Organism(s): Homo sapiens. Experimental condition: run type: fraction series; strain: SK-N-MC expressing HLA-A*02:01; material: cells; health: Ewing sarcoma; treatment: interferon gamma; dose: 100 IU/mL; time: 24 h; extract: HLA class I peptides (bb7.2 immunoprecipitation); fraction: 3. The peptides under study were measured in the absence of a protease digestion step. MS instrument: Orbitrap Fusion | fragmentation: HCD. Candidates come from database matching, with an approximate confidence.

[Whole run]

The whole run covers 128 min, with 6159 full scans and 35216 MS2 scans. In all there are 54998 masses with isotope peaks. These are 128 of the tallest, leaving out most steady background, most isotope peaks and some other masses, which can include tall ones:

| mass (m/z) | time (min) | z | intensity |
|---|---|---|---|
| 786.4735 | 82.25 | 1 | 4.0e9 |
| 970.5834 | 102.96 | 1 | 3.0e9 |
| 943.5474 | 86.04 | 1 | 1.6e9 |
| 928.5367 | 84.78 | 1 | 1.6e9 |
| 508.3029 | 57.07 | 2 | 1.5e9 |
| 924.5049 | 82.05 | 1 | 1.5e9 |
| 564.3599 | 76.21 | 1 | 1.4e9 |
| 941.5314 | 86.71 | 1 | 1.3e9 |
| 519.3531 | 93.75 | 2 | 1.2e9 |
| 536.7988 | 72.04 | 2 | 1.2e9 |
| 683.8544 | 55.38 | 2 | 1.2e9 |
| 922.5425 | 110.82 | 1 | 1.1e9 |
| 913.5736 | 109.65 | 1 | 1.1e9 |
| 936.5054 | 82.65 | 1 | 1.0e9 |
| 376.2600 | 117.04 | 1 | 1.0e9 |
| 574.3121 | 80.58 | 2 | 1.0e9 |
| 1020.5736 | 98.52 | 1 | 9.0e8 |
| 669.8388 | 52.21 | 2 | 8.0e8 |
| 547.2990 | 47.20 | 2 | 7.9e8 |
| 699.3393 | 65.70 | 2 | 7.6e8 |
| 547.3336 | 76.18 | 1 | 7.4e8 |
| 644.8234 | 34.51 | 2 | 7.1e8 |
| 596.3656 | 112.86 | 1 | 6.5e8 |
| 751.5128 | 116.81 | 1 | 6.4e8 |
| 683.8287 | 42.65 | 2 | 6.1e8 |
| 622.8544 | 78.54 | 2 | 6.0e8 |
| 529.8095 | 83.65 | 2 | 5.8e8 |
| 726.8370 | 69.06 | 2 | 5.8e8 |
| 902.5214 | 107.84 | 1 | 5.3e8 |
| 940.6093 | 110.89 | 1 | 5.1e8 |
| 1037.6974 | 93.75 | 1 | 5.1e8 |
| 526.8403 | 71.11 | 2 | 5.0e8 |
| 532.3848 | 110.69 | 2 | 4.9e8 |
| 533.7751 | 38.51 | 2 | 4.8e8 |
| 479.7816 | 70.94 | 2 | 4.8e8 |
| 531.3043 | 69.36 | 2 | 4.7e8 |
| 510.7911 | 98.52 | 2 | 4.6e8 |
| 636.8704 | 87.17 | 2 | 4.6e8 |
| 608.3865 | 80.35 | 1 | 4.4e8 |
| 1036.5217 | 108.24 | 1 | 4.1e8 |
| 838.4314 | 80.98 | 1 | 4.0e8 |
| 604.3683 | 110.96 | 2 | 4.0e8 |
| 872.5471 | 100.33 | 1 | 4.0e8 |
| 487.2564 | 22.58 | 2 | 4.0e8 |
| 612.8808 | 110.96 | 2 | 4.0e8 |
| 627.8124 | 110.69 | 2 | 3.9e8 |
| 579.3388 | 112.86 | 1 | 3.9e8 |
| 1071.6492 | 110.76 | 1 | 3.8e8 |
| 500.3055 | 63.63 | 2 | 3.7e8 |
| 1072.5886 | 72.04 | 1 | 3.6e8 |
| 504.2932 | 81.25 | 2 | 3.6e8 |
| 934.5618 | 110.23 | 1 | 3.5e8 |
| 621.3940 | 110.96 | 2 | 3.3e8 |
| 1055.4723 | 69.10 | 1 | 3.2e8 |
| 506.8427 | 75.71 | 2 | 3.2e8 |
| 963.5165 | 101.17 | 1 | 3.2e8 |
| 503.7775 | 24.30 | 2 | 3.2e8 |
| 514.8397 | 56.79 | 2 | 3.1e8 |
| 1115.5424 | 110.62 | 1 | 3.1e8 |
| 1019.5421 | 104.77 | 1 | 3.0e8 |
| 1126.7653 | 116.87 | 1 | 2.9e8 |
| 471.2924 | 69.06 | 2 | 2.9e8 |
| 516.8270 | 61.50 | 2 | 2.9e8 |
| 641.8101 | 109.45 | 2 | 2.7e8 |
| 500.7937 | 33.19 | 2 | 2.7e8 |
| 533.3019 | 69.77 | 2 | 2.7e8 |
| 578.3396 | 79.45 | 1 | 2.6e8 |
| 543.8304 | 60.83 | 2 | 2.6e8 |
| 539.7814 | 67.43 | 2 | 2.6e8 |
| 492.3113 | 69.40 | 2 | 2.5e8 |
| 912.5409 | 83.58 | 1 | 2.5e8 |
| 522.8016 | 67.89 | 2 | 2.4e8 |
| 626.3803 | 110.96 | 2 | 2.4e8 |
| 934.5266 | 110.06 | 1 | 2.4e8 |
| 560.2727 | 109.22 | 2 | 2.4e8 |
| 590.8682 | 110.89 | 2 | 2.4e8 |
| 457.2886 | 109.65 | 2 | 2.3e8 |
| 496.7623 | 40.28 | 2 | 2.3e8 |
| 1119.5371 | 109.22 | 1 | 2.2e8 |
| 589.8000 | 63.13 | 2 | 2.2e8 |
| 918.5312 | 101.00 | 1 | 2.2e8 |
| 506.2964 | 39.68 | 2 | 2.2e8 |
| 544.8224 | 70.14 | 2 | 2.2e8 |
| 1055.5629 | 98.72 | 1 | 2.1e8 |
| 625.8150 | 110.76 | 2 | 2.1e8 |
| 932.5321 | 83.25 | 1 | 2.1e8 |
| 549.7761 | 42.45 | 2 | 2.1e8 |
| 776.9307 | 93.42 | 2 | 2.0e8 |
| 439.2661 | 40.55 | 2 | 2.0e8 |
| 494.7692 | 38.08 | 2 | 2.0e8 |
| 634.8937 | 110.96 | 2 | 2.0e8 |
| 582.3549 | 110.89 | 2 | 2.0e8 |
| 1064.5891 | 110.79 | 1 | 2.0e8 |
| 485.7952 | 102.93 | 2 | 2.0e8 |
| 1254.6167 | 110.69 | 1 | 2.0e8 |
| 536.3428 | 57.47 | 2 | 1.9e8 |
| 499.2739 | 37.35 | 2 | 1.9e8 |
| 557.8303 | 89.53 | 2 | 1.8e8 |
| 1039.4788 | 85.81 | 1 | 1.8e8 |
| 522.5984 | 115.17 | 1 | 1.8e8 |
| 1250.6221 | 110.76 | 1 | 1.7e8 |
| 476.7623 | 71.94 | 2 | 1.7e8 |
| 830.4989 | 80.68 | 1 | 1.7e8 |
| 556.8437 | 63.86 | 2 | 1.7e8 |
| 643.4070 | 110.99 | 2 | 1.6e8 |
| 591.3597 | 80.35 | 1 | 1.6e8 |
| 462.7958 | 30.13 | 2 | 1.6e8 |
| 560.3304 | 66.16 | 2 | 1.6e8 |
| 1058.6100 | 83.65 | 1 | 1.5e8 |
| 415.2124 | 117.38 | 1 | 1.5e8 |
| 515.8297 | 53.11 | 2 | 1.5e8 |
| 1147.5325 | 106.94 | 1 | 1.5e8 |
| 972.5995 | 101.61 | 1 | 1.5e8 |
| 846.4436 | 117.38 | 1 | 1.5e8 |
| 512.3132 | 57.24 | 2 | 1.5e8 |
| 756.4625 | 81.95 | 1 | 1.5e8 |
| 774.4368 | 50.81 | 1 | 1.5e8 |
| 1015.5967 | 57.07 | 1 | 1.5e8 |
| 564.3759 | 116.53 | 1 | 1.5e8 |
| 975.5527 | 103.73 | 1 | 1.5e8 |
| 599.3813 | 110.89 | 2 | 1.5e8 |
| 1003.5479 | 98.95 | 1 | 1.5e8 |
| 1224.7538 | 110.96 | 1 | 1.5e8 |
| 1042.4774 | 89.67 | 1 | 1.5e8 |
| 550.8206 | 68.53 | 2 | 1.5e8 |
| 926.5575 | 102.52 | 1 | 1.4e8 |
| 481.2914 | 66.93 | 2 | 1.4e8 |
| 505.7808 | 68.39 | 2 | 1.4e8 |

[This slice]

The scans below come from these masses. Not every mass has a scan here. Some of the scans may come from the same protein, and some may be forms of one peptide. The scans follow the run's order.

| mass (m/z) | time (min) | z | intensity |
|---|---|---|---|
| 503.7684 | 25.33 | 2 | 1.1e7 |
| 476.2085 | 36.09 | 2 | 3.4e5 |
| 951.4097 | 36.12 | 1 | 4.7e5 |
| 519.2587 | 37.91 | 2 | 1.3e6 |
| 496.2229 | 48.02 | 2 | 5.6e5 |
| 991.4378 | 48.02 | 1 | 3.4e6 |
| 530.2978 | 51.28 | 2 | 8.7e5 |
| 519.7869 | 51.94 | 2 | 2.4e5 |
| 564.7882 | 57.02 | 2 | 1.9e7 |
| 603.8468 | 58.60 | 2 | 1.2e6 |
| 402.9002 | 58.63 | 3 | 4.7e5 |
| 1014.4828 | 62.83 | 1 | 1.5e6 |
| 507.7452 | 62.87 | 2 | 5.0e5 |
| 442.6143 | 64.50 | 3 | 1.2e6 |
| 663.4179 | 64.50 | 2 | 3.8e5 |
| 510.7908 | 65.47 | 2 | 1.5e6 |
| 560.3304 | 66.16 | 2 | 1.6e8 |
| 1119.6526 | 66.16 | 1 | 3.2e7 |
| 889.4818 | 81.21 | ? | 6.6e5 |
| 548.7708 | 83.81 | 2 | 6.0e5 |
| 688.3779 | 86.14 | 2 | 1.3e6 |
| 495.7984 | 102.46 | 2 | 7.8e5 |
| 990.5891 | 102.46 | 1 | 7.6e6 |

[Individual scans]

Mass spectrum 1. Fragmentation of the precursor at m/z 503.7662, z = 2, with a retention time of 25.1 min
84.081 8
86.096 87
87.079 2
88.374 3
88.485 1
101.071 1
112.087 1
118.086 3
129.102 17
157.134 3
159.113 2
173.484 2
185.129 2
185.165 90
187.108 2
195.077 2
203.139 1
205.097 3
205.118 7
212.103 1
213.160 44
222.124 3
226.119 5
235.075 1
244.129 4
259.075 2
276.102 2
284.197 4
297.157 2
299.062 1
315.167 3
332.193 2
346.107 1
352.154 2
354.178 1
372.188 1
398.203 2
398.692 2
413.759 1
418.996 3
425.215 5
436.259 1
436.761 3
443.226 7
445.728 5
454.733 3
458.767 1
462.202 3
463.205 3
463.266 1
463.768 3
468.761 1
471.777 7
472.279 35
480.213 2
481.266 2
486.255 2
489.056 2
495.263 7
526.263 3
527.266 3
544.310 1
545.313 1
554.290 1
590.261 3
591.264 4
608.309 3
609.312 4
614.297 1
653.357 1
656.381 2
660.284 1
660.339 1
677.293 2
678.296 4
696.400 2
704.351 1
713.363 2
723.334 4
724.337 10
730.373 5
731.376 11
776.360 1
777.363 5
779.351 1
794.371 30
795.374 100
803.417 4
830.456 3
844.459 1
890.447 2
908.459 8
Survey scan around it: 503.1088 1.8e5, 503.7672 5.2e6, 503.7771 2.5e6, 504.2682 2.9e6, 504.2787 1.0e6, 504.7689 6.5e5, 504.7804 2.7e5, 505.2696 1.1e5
Peaks accounted for:
118.09  y1 +V
205.12  y2 +S
352.15  y3 +M(ox)
480.21  y4 +Q
608.31  y5 +K
723.33  y6 +D
794.37  y7 +A
213.16  b2 +VI
284.20  b3 +A
187.11  y2-H2O
462.20  y4-H2O
544.31  y5-CH4SO
730.37  y7-CH4SO
776.36  y7-H2O
185.17  a2
157.13  int IA-CO
185.13  int IA
235.08  int M(ox)S
244.13  int DK
276.10  int QM(ox)
315.17  int ADK
372.19  int DKQ
443.23  int ADKQ
84.08  immonium K-NH3
86.10  immonium L/I
101.07  immonium Q
Top hit: VIADKQM(ox)SV
Assignment confidence: 0.99

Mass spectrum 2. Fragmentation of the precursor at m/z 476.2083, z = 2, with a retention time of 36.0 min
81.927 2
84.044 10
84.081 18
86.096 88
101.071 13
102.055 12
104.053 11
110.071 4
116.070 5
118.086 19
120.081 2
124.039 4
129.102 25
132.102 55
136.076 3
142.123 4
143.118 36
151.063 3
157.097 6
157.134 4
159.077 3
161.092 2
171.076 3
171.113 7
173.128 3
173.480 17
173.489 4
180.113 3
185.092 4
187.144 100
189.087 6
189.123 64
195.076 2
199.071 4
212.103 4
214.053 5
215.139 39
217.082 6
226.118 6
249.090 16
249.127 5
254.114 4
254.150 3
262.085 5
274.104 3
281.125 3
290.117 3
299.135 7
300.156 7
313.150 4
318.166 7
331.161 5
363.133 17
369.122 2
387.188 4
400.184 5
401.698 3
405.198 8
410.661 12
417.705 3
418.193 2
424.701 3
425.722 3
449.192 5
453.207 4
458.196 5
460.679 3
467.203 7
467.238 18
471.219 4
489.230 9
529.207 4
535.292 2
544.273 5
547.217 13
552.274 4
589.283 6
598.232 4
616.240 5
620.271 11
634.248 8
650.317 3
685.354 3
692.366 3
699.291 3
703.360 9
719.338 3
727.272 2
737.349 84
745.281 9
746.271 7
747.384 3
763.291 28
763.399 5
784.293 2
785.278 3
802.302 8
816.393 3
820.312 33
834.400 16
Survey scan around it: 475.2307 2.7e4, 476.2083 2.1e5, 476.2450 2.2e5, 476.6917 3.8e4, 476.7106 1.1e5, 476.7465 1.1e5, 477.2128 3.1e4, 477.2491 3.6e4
Peaks accounted for:
132.10  y1 +L
189.12  y2 +G
318.17  y3 +E
405.20  y4 +S
589.28  y6 +PS
249.09  b2 +TM(ox)
363.13  b3 +N
547.22  b5 +PS
634.25  b6 +S
763.29  b7 +E
820.31  b8 +G
171.11  y2-H2O
300.16  y3-H2O
387.19  y4-H2O
185.09  b2-CH4SO
299.14  b3-CH4SO
529.21  b5-H2O
616.24  b6-H2O
699.29  b7-CH4SO
745.28  b7-H2O
746.27  b7-NH3
802.30  b8-H2O
467.20  p-H2O^2
274.10  int SEG
84.04  immonium E-H2O
86.10  immonium L/I
102.06  immonium E
104.05  immonium M
Top hit: TM(ox)NPSSEGL
Assignment confidence: 0.99

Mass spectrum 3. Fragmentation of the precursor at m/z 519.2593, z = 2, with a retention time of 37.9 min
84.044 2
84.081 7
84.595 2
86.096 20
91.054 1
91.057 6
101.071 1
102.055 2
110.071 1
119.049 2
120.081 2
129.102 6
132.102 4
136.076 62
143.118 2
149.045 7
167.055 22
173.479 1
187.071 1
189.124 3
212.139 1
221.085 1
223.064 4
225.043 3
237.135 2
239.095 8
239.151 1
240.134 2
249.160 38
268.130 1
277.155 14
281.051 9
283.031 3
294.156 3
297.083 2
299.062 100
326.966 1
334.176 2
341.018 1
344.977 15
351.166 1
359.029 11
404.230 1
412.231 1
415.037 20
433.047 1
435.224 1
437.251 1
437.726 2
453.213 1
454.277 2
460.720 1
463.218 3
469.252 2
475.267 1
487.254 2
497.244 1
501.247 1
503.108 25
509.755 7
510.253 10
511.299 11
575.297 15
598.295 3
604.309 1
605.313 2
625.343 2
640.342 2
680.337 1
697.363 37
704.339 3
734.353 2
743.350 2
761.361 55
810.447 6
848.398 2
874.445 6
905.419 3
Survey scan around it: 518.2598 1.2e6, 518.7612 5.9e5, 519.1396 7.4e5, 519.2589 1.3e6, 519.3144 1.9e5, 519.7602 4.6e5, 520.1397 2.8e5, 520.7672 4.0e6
Peaks accounted for:
575.30  y5
704.34  y6 +E
761.36  y7 +G
874.45  y8 +L
437.73  y8^2
277.16  b2 +YL
334.18  b3 +G
463.22  b4 +E
460.72  b8^2
454.28  y4-CH4SO
501.25  y4-NH3
511.30  y5-CH4SO
640.34  y6-CH4SO
697.36  y7-CH4SO
743.35  y7-H2O
810.45  y8-CH4SO
249.16  a2
435.22  a4
510.25  p-H2O^2
84.04  immonium E-H2O
86.10  immonium L/I
102.06  immonium E
136.08  immonium Y
Top hit: YLGEGPRM(ox)V
Assignment confidence: 0.99

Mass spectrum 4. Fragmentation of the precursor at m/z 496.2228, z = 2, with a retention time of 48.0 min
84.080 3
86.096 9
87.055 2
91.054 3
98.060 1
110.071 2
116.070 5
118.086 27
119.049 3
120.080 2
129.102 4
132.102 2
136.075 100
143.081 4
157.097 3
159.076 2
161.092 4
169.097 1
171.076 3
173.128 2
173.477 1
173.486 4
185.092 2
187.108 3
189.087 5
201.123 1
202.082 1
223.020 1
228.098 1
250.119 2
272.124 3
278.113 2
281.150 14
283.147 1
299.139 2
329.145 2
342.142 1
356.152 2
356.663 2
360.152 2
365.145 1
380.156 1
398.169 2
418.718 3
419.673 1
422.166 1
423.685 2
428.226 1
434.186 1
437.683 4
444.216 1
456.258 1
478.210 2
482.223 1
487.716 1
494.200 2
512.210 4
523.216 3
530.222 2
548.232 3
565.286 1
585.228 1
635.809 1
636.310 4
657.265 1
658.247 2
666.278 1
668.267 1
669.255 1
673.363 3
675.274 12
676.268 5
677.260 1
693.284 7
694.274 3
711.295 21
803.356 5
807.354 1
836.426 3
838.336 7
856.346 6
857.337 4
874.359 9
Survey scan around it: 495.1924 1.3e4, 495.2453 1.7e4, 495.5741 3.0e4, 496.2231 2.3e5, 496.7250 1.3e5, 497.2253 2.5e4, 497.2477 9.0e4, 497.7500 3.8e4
Peaks accounted for:
118.09  y1 +V
281.15  y2 +Y
444.22  y3 +Y
803.36  y7
189.09  b2 +ST
434.19  b5 +TGS
548.23  b6 +N
711.30  b7 +Y
874.36  b8 +Y
171.08  b2-H2O
272.12  b3-H2O
329.15  b4-H2O
530.22  b6-H2O
693.28  b7-H2O
694.27  b7-NH3
856.35  b8-H2O
857.34  b8-NH3
161.09  a2
159.08  int TG
202.08  int SN
250.12  int NY-CO
278.11  int NY
360.15  int TGSN
365.15  int SNY
422.17  int GSNY
87.06  immonium N
136.08  immonium Y
Top hit: STTGSNYYV
Assignment confidence: 0.99

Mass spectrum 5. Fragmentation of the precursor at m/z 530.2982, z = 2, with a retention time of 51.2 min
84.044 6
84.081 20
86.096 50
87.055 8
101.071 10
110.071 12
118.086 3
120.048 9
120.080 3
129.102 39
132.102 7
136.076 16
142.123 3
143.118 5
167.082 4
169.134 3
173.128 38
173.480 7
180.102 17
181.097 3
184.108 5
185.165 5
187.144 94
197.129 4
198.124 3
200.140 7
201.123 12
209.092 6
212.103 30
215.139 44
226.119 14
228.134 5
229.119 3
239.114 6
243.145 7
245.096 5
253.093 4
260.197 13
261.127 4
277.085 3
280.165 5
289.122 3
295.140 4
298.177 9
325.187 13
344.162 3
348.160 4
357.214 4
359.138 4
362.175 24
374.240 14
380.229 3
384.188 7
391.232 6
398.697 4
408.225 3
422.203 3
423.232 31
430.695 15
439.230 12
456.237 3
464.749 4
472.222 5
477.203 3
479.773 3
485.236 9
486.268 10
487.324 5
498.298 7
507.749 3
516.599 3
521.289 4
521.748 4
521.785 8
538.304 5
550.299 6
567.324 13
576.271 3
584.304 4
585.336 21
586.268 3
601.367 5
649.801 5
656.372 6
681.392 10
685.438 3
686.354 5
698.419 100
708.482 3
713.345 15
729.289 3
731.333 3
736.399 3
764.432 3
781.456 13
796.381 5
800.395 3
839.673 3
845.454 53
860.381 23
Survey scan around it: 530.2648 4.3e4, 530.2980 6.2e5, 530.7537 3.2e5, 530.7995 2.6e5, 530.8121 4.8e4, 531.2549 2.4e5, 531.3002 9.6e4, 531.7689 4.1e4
Peaks accounted for:
132.10  y1 +L
260.20  y2 +K
374.24  y3 +N
487.32  y4 +I
601.37  y5 +N
698.42  y6 +P
845.45  y7 +M(ox)
423.23  y7^2
479.77  y8^2 +L
215.14  b2 +TL
362.18  b3 +M(ox)
686.35  b6 +PNI
800.40  b7 +N
464.75  b8^2 +K
357.21  y3-NH3
681.39  y6-NH3
781.46  y7-CH4SO
391.23  y7-CH4SO^2
197.13  b2-H2O
298.18  b3-CH4SO
344.16  b3-H2O
736.40  b7-CH4SO
456.24  b8-NH3^2
187.14  a2
498.30  p-CH4SO^2
521.29  p-H2O^2
521.79  p-NH3^2
184.11  int PN-CO
200.14  int NI-CO
212.10  int PN
228.13  int NI
243.15  int NK
245.10  int M(ox)P
261.13  int LM(ox)
325.19  int PNI
359.14  int M(ox)PN
439.23  int PNIN
472.22  int LM(ox)PN
567.32  int PNINK
84.08  immonium K-NH3
86.10  immonium L/I
87.06  immonium N
Top hit: TLM(ox)PNINKL
Assignment confidence: 0.99

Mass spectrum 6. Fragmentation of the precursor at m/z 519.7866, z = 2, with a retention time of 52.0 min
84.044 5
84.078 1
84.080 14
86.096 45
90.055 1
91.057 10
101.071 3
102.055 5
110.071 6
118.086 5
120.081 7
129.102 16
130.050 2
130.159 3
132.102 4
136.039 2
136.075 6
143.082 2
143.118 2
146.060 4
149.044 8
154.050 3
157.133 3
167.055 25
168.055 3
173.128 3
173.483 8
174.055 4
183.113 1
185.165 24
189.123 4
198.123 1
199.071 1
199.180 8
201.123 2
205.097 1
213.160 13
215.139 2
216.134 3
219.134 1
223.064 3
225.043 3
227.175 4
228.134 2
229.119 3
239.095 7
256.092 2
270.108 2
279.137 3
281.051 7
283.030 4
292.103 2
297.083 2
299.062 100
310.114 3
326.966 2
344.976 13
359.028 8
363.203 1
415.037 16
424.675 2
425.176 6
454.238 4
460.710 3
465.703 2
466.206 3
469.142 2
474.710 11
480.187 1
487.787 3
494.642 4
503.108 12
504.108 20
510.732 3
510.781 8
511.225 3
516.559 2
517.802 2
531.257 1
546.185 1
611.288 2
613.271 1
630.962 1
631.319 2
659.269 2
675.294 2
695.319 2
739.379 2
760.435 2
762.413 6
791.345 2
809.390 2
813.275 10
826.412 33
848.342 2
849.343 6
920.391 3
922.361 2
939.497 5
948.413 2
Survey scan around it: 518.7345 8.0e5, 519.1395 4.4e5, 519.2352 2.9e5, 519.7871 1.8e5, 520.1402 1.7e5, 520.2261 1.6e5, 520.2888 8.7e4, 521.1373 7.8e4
Peaks accounted for:
132.10  y1 +L
279.14  y2 +M(ox)
611.29  y5 +FGQ
739.38  y6 +K
826.41  y7 +S
939.50  y8 +L
213.16  b2 +VL
760.44  b7
454.24  b8^2 +M(ox)
215.14  y2-CH4SO
762.41  y7-CH4SO
809.39  y7-NH3
185.17  a2
487.79  p-CH4SO^2
510.78  p-H2O^2
363.20  int SKF
480.19  int FGQM(ox)
84.04  immonium Q-NH3
84.08  immonium K-NH3
86.10  immonium L/I
101.07  immonium Q
120.08  immonium F
Top hit: VLSKFGQM(ox)L
Assignment confidence: 0.99

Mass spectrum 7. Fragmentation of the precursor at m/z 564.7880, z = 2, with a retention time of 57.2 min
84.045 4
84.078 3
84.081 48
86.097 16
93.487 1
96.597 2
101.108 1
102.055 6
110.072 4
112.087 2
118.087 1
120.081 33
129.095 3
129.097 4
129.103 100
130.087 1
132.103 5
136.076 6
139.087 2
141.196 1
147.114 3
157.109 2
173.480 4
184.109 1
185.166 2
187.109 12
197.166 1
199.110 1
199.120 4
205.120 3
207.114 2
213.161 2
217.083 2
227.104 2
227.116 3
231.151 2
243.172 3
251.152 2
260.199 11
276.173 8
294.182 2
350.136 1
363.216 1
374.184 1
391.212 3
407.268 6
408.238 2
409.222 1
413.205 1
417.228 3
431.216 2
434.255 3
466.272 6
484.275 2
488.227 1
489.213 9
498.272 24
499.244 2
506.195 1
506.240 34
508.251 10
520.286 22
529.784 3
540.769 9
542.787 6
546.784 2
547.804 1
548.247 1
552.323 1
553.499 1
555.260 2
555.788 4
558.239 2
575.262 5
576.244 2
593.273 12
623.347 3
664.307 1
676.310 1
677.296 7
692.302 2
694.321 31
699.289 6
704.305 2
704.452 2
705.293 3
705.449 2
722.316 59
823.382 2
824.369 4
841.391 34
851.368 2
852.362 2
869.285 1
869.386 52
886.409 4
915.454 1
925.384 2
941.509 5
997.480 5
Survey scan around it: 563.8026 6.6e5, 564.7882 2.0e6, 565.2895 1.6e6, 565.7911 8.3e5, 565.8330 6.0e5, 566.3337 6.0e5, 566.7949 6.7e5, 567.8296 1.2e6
Peaks accounted for:
132.10  y1 +L
260.20  y2 +K
407.27  y3 +F
623.35  y5 +SE
391.21  b3 +RSF
506.24  b4 +D
593.27  b5 +S
722.32  b6 +E
869.39  b7 +F
997.48  b8 +K
499.24  b8^2
243.17  y2-NH3
227.12  b2-NH3
374.18  b3-NH3
488.23  b4-H2O
489.21  b4-NH3
575.26  b5-H2O
576.24  b5-NH3
704.31  b6-H2O
705.29  b6-NH3
851.37  b7-H2O
852.36  b7-NH3
363.22  a3
694.32  a6
841.39  a7
555.79  p-H2O^2
350.14  int SFD
84.05  immonium E-H2O
84.08  immonium K-NH3
86.10  immonium L/I
101.11  immonium K
102.06  immonium E
112.09  immonium R-NH3
120.08  immonium F
Top hit: RSFDSEFKL
Assignment confidence: 0.99

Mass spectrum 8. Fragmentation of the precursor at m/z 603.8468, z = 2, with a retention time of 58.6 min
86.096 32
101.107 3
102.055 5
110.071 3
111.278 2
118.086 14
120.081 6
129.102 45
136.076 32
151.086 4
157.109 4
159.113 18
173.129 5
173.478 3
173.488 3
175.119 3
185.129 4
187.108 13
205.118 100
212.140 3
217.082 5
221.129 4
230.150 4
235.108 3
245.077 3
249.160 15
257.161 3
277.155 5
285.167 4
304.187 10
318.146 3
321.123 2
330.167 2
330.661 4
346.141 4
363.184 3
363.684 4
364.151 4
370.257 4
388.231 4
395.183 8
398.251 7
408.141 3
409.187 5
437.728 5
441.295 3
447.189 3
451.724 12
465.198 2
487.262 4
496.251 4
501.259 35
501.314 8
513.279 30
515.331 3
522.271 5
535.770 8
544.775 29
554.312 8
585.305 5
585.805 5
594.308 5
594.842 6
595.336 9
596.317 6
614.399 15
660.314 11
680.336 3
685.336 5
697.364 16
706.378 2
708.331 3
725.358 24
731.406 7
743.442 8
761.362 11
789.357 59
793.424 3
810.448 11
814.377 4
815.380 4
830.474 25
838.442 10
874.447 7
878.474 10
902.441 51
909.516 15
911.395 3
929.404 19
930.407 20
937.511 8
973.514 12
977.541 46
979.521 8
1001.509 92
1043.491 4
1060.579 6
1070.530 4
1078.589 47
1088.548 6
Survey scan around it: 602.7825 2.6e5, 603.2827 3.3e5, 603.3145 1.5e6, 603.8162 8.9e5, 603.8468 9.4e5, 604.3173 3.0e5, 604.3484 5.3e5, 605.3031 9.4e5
Peaks accounted for:
118.09  y1 +V
388.23  y3 +NR
501.31  y4 +L
614.40  y5 +I
743.44  y6 +E
830.47  y7 +S
977.54  y8 +F
1078.59  y9 +T
230.15  b2 +KT
706.38  b6
257.16  y2-NH3
1060.58  y9-H2O
212.14  b2-H2O
101.11  a1
594.84  p-H2O^2
595.34  p-NH3^2
330.17  int SEI
346.14  int FSE-H2O
364.15  int FSE
465.20  int TFSE
86.10  immonium L/I
102.06  immonium E
120.08  immonium F
Top hit: KTFSEILNRV
Assignment confidence: 0.99
Probable second peptide in the scan: RQLDM(ox)ELVSV, 2+, precursor 603.31. Ions: y2 205.12, b2 285.17, y3 304.19, b3 398.25, b4 513.28, b5 660.31, b6 789.36, b7 902.44, b8 1001.51, b9 1088.55

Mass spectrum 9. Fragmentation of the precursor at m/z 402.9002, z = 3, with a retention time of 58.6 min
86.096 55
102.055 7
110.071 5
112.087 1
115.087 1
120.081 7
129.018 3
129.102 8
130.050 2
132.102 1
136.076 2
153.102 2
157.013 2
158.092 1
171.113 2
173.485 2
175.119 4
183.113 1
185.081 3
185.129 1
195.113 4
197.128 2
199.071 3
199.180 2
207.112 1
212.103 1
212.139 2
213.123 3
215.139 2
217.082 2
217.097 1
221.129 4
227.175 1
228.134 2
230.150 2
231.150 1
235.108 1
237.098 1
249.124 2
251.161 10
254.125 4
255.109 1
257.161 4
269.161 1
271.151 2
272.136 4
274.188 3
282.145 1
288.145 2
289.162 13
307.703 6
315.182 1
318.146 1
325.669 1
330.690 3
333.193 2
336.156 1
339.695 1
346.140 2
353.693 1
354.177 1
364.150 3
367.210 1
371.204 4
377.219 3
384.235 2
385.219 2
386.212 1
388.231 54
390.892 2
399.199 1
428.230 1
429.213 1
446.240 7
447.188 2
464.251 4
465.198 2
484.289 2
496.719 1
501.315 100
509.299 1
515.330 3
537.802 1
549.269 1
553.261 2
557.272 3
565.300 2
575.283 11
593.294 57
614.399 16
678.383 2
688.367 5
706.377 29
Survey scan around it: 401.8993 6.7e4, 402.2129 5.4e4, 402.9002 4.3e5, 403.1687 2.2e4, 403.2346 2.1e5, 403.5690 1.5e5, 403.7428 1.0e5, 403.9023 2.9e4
Same neutral mass as scan 8, at another charge and at about the same time. The peaks in common include scan 8's b2, b6, y3, y4 and y5.
Peaks accounted for:
274.19  y2 +RV
388.23  y3 +N
501.32  y4 +L
251.16  y4^2
614.40  y5 +I
307.70  y5^2
230.15  b2 +KT
377.22  b3 +F
464.25  b4 +S
593.29  b5 +E
706.38  b6 +I
353.69  b6^2
257.16  y2-NH3
371.20  y3-NH3
484.29  y4-NH3
212.14  b2-H2O
213.12  b2-NH3
446.24  b4-H2O
575.28  b5-H2O
288.15  b5-H2O^2
688.37  b6-H2O
565.30  a5
678.38  a6
199.07  int SE-H2O
199.18  int IL-CO
207.11  int FS-CO
217.08  int SE
217.10  int FS-H2O
221.13  int TF-CO
227.18  int IL
228.13  int LN
235.11  int FS
249.12  int TF
271.15  int NR
318.15  int TFS-H2O
336.16  int TFS
346.14  int FSE-H2O
364.15  int FSE
384.24  int LNR
465.20  int TFSE
86.10  immonium L/I
102.06  immonium E
112.09  immonium R-NH3
120.08  immonium F
Top hit: KTFSEILNRV
Assignment confidence: 0.99

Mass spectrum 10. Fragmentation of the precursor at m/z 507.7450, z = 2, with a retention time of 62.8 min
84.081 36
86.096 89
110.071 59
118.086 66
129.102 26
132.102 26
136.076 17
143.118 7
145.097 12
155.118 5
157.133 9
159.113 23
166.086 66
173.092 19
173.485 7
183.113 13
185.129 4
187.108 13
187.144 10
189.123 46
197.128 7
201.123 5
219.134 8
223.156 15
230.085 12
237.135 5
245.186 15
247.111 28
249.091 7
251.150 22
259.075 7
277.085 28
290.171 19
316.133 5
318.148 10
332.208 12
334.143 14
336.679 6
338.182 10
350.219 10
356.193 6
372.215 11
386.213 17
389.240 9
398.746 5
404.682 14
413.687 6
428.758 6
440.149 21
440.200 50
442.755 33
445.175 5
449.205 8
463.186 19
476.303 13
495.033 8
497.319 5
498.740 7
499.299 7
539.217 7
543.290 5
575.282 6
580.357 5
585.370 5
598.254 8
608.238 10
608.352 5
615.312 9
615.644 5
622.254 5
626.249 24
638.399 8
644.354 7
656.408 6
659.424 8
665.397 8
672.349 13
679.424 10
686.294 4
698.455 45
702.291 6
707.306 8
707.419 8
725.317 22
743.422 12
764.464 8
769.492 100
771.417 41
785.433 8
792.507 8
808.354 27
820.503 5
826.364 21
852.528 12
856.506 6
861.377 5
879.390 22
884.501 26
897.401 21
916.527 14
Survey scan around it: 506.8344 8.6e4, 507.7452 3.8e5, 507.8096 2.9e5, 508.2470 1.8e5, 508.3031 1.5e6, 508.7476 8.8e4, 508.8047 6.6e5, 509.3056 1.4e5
Peaks accounted for:
118.09  y1 +V
189.12  y2 +A
290.17  y3 +T
389.24  y4 +V
187.11  b2 +SV
334.14  b3 +M(ox)
463.19  b4 +E
626.25  b5 +Y
725.32  b6 +V
826.36  b7 +T
897.40  b8 +A
316.13  b3-H2O
445.18  b4-H2O
608.24  b5-H2O
707.31  b6-H2O
808.35  b7-H2O
879.39  b8-H2O
159.11  a2
598.25  a5
498.74  p-H2O^2
440.15  int M(ox)EY
539.22  int VM(ox)EY
136.08  immonium Y
Top hit: SVM(ox)EYVTAV
Assignment confidence: 0.99
Probable second peptide in the scan: VM(ox)APRTVLL, 2+, precursor 508.30. Ions: y1 132.10, y2 245.19, b2 247.11, b3 318.15, b6 672.35, y6 698.46, y7 769.49, b7 771.42, b8 884.50, y8 916.53

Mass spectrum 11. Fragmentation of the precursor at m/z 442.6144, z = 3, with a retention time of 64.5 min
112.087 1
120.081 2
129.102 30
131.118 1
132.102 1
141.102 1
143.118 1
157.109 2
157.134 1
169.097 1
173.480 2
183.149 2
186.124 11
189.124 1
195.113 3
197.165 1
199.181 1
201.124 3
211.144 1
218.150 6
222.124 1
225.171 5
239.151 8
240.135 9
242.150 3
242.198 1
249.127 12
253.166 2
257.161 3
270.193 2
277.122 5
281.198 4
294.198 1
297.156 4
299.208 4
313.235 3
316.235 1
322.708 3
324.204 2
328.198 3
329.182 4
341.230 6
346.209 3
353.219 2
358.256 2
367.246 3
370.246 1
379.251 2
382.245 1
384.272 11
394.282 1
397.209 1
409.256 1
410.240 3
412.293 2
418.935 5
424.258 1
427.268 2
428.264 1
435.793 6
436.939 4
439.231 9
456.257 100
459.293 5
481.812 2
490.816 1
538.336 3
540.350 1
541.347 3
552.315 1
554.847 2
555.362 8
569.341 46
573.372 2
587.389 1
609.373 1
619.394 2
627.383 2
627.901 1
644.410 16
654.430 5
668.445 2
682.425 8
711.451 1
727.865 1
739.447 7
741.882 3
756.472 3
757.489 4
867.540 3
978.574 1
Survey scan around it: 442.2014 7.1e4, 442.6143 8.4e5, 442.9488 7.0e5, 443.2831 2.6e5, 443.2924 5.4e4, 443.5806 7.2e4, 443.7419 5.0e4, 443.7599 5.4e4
Peaks accounted for:
218.15  y2 +KA
346.21  y3 +Q
459.29  y4 +I
587.39  y5 +K
294.20  y5^2
644.41  y6 +G
322.71  y6^2
757.49  y7 +L
379.25  y7^2
435.79  y8^2 +L
270.19  b2 +RL
341.23  b3 +A
456.26  b4 +D
569.34  b5 +L
682.43  b6 +L
739.45  b7 +G
867.54  b8 +K
490.82  b9^2 +I
554.85  b10^2 +Q
201.12  y2-NH3
328.20  y3-H2O
329.18  y3-NH3
627.38  y6-NH3
253.17  b2-NH3
324.20  b3-NH3
439.23  b4-NH3
552.32  b5-NH3
481.81  b9-H2O^2
242.20  a2
313.24  a3
428.26  a4
541.35  a5
654.43  a6
711.45  a7
436.94  p-NH3^3
186.12  int GK
242.15  int IQ
257.16  int QK
299.21  int LGK
370.25  int KIQ
412.29  int LLGK
427.27  int GKIQ
112.09  immonium R-NH3
Top hit: RLADLLGKIQKA
Assignment confidence: 0.99

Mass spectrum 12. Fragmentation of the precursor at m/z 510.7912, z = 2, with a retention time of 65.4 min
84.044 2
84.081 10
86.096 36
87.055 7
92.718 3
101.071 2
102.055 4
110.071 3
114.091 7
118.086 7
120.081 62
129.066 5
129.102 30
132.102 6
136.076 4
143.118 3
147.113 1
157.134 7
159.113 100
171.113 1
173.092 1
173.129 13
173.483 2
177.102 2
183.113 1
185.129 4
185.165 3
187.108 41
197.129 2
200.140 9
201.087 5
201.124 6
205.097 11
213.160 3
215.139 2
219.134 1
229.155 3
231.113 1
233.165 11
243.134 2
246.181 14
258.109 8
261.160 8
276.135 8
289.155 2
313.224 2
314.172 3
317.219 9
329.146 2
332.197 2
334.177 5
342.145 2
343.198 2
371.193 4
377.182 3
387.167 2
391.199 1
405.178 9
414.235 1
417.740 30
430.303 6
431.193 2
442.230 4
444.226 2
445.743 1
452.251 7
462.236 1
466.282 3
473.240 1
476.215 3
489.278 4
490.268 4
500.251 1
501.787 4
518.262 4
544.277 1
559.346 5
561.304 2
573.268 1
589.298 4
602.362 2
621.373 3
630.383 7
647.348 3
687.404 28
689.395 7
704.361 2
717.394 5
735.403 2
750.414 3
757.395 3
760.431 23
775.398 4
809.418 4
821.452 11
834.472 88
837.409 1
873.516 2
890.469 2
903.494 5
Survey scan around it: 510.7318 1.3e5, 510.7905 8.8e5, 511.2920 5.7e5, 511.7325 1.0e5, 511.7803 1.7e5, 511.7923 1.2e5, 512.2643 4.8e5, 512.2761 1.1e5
Peaks accounted for:
132.10  y1 +L
317.22  y3 +GK
430.30  y4 +L
559.35  y5 +E
687.40  y6 +Q
834.47  y7 +F
417.74  y7^2
187.11  b2 +SV
334.18  b3 +F
462.24  b4 +Q
704.36  b6 +EL
114.09  y1-H2O
444.23  b4-H2O
573.27  b5-H2O
159.11  a2
501.79  p-H2O^2
143.12  int LG-CO
171.11  int LG
215.14  int EL-CO
243.13  int EL
258.11  int QE
276.14  int FQ
371.19  int QEL
387.17  int FQE-H2O
405.18  int FQE
518.26  int FQEL
84.04  immonium E-H2O
84.08  immonium K-NH3
86.10  immonium L/I
101.07  immonium Q
102.06  immonium E
120.08  immonium F
Top hit: SVFQELGKL
Assignment confidence: 0.95
Probable second peptide in the scan: SLAEGRLYL, 2+, precursor 511.29. Ions: b2 201.12, y5 621.37, y6 750.41, y7 821.45, b8 890.47

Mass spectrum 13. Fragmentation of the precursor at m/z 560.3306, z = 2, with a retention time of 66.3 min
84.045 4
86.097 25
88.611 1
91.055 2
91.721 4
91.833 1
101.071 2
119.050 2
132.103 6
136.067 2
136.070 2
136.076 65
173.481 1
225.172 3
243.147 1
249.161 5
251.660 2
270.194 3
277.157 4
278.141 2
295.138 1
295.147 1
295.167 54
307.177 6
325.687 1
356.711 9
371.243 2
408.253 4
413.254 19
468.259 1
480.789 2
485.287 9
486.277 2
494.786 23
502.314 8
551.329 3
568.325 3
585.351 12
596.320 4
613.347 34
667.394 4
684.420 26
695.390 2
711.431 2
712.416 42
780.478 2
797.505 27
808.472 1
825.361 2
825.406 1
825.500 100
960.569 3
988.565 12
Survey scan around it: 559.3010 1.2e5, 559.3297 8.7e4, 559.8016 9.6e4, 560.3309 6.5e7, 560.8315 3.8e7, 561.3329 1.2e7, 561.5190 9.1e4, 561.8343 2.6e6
Peaks accounted for:
132.10  y1 +L
295.17  y2 +Y
408.25  y3 +I
270.19  b2 +RI
371.24  b3 +T
485.29  b4 +N
243.15  b4^2
613.35  b5 +Q
307.18  b5^2
712.42  b6 +V
356.71  b6^2
825.50  b7 +I
413.25  b7^2
988.57  b8 +Y
494.79  b8^2
277.16  y2-H2O
468.26  b4-NH3
596.32  b5-NH3
695.39  b6-NH3
808.47  b7-NH3
486.28  b8-NH3^2
585.35  a5
684.42  a6
797.51  a7
960.57  a8
551.33  p-H2O^2
84.05  immonium Q-NH3
86.10  immonium L/I
101.07  immonium Q
136.08  immonium Y
Top hit: RITNQVIYL
Assignment confidence: 0.99

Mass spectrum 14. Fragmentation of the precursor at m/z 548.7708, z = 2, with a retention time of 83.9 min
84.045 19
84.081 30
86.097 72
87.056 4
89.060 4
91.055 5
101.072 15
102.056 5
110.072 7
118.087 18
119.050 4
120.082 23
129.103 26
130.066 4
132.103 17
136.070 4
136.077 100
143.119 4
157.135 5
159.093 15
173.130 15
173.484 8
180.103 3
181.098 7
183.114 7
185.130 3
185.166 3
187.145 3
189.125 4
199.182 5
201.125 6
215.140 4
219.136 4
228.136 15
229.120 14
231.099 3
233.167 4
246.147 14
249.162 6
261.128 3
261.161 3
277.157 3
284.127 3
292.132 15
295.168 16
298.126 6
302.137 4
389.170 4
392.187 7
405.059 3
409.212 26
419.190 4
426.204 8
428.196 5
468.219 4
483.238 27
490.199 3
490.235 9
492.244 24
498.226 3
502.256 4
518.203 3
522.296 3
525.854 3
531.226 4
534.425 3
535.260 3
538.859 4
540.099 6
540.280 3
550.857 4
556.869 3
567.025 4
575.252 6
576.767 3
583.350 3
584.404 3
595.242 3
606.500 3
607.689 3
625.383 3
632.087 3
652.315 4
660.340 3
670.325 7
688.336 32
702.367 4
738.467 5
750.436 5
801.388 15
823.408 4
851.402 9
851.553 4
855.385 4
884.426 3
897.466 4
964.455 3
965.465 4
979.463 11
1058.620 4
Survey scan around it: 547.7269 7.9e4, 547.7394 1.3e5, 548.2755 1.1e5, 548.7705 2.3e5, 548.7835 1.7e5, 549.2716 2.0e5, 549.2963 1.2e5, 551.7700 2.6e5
Peaks accounted for:
118.09  y1 +V
246.15  y2 +Q
409.21  y3 +Y
522.30  y4 +L
575.25  b5
688.34  b6 +L
851.40  b7 +Y
979.46  b8 +Q
228.14  y2-H2O
229.12  y2-NH3
392.19  y3-NH3
670.33  b6-H2O
660.34  a6
823.41  a7
284.13  int TEA-H2O
302.14  int TEA
389.17  int STEA
84.05  immonium E-H2O
86.10  immonium L/I
101.07  immonium Q
102.06  immonium E
136.08  immonium Y
159.09  immonium W
Top hit: WSTEALYQV
Assignment confidence: 0.80
Other candidates: M(ox)QALDIYQV, probability 0.20

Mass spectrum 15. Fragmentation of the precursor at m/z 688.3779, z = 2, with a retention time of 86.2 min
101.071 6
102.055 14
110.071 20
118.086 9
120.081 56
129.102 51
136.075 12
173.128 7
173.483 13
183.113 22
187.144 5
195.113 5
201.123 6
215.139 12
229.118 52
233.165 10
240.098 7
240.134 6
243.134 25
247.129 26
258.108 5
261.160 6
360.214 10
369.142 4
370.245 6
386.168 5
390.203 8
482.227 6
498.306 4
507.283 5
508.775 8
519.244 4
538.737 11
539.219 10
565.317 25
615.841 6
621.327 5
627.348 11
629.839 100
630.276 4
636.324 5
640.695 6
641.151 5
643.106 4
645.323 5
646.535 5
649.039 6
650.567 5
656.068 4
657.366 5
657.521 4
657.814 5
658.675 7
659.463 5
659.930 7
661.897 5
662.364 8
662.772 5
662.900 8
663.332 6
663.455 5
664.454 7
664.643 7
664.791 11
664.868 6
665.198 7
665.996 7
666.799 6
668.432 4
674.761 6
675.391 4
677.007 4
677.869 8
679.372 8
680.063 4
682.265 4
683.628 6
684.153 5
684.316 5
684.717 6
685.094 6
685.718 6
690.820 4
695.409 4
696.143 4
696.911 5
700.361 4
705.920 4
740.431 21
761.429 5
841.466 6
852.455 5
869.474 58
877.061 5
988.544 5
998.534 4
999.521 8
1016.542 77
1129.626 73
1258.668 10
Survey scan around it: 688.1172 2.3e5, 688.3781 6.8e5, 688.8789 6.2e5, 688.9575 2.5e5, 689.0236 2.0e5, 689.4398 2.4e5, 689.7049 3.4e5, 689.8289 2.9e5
Peaks accounted for:
118.09  y1 +V
247.13  y2 +E
360.21  y3 +L
507.28  y4 +F
636.32  y5 +E
370.25  b3 +KLQ
498.31  b4 +Q
627.35  b5 +E
740.43  b6 +L
869.47  b7 +E
1016.54  b8 +F
508.78  b8^2
1129.63  b9 +L
565.32  b9^2
1258.67  b10 +E
629.84  b10^2
229.12  y2-H2O
852.46  b7-NH3
998.53  b8-H2O
999.52  b8-NH3
621.33  b10-NH3^2
988.54  a8
679.37  p-H2O^2
215.14  int EL-CO
233.17  int FL-CO
240.10  int QE-H2O
243.13  int EL
258.11  int QE
261.16  int FL
386.17  int QQE
390.20  int LEF
519.24  int ELEF
101.07  immonium Q
102.06  immonium E
120.08  immonium F
Top hit: KLQQELEFLEV
Assignment confidence: 0.99

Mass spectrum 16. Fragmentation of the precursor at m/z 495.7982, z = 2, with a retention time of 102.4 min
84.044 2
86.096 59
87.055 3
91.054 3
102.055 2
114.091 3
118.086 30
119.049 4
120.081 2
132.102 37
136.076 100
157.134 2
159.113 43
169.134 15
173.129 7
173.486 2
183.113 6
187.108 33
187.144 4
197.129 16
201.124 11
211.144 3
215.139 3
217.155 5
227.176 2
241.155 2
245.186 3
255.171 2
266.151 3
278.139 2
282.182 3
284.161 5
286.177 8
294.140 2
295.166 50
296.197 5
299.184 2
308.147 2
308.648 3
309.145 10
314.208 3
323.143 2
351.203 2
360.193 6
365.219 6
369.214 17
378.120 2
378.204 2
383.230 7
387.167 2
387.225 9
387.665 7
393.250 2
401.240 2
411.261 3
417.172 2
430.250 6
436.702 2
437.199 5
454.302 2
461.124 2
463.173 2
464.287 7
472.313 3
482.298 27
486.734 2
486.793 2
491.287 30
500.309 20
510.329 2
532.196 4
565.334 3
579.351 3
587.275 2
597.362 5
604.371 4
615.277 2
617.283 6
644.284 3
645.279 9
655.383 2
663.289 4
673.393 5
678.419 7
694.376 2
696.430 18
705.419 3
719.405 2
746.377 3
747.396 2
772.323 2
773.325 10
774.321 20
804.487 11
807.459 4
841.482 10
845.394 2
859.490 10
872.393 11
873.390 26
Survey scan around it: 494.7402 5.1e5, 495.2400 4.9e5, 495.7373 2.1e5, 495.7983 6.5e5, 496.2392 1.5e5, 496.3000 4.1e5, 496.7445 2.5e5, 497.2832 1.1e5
Peaks accounted for:
132.10  y1 +L
295.17  y2 +Y
491.29  y4 +PV
604.37  y5 +L
705.42  y6 +T
804.49  y7 +V
187.11  b2 +SV
286.18  b3 +V
387.23  b4 +T
500.31  b5 +L
597.36  b6 +P
696.43  b7 +V
859.49  b8 +Y
114.09  y1-H2O
369.21  b4-H2O
482.30  b5-H2O
579.35  b6-H2O
678.42  b7-H2O
841.48  b8-H2O
159.11  a2
472.31  a5
486.79  p-H2O^2
169.13  int PV-CO
173.13  int VT-CO
183.11  int VT-H2O
187.14  int TL-CO
197.13  int PV
201.12  int VT
211.14  int LP
215.14  int TL
296.20  int VTL-H2O
314.21  int VTL
360.19  int PVY
411.26  int VTLP
86.10  immonium L/I
136.08  immonium Y
Top hit: SVVTLPVYL
Assignment confidence: 0.99

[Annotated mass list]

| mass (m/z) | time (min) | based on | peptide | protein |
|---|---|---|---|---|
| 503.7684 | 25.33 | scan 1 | VIADKQM(ox)SV | DYNC1H1 |
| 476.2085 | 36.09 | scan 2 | TM(ox)NPSSEGL | DYNC1H1 |
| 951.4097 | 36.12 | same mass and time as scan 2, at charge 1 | TM(ox)NPSSEGL | DYNC1H1 |
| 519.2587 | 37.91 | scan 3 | YLGEGPRM(ox)V | PSMC4 |
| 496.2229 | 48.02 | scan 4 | STTGSNYYV | PSMC4 |
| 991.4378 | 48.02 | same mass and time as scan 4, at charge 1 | STTGSNYYV | PSMC4 |
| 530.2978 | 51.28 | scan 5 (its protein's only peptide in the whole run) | TLM(ox)PNINKL | ENPP3 (rests on one peptide) |
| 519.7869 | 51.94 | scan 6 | VLSKFGQM(ox)L | DYNC1H1 |
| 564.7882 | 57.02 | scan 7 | RSFDSEFKL | DYNC1H1 |
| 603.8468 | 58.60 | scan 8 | KTFSEILNRV | DYNC1H1 |
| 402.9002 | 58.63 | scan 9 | KTFSEILNRV | DYNC1H1 |
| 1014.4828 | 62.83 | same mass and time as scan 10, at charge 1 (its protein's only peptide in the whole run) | SVM(ox)EYVTAV | KANSL3 (rests on one peptide) |
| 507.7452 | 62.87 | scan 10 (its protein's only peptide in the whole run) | SVM(ox)EYVTAV | KANSL3 (rests on one peptide) |
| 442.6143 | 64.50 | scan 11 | RLADLLGKIQKA | DYNC1H1 |
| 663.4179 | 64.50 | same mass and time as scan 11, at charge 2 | RLADLLGKIQKA | DYNC1H1 |
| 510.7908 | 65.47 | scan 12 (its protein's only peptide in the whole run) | SVFQELGKL | SCG2 (rests on one peptide) |
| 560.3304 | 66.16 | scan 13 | RITNQVIYL | DYNC1H1 |
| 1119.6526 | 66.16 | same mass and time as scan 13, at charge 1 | RITNQVIYL | DYNC1H1 |
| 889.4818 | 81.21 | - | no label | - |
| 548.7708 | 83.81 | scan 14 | WSTEALYQV (uncertain) | DYNC1H1, if the peptide is right |
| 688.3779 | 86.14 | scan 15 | KLQQELEFLEV | PSMC4 |
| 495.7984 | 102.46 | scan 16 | SVVTLPVYL | DYNC1H1 |
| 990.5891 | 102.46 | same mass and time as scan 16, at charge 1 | SVVTLPVYL | DYNC1H1 |

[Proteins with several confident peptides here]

- Scans 1, 2, 6, 7, 8, 9, 11, 13 and 16: 8 peptides of Cytoplasmic dynein 1 heavy chain 1 (DYNC1H1, Q14204). These scans cover residues 872-881, 963-971, 1127-1135, 1603-1614, 3067-3075, 3270-3278, 4276-4284 and 4603-4611 of its 4646 residues. Scan 14 may belong here too.
- Scans 3, 4 and 15: 3 peptides of 26S proteasome regulatory subunit 6B (PSMC4, P43686). These scans cover residues 46-56, 105-113 and 239-247 of its 418 residues.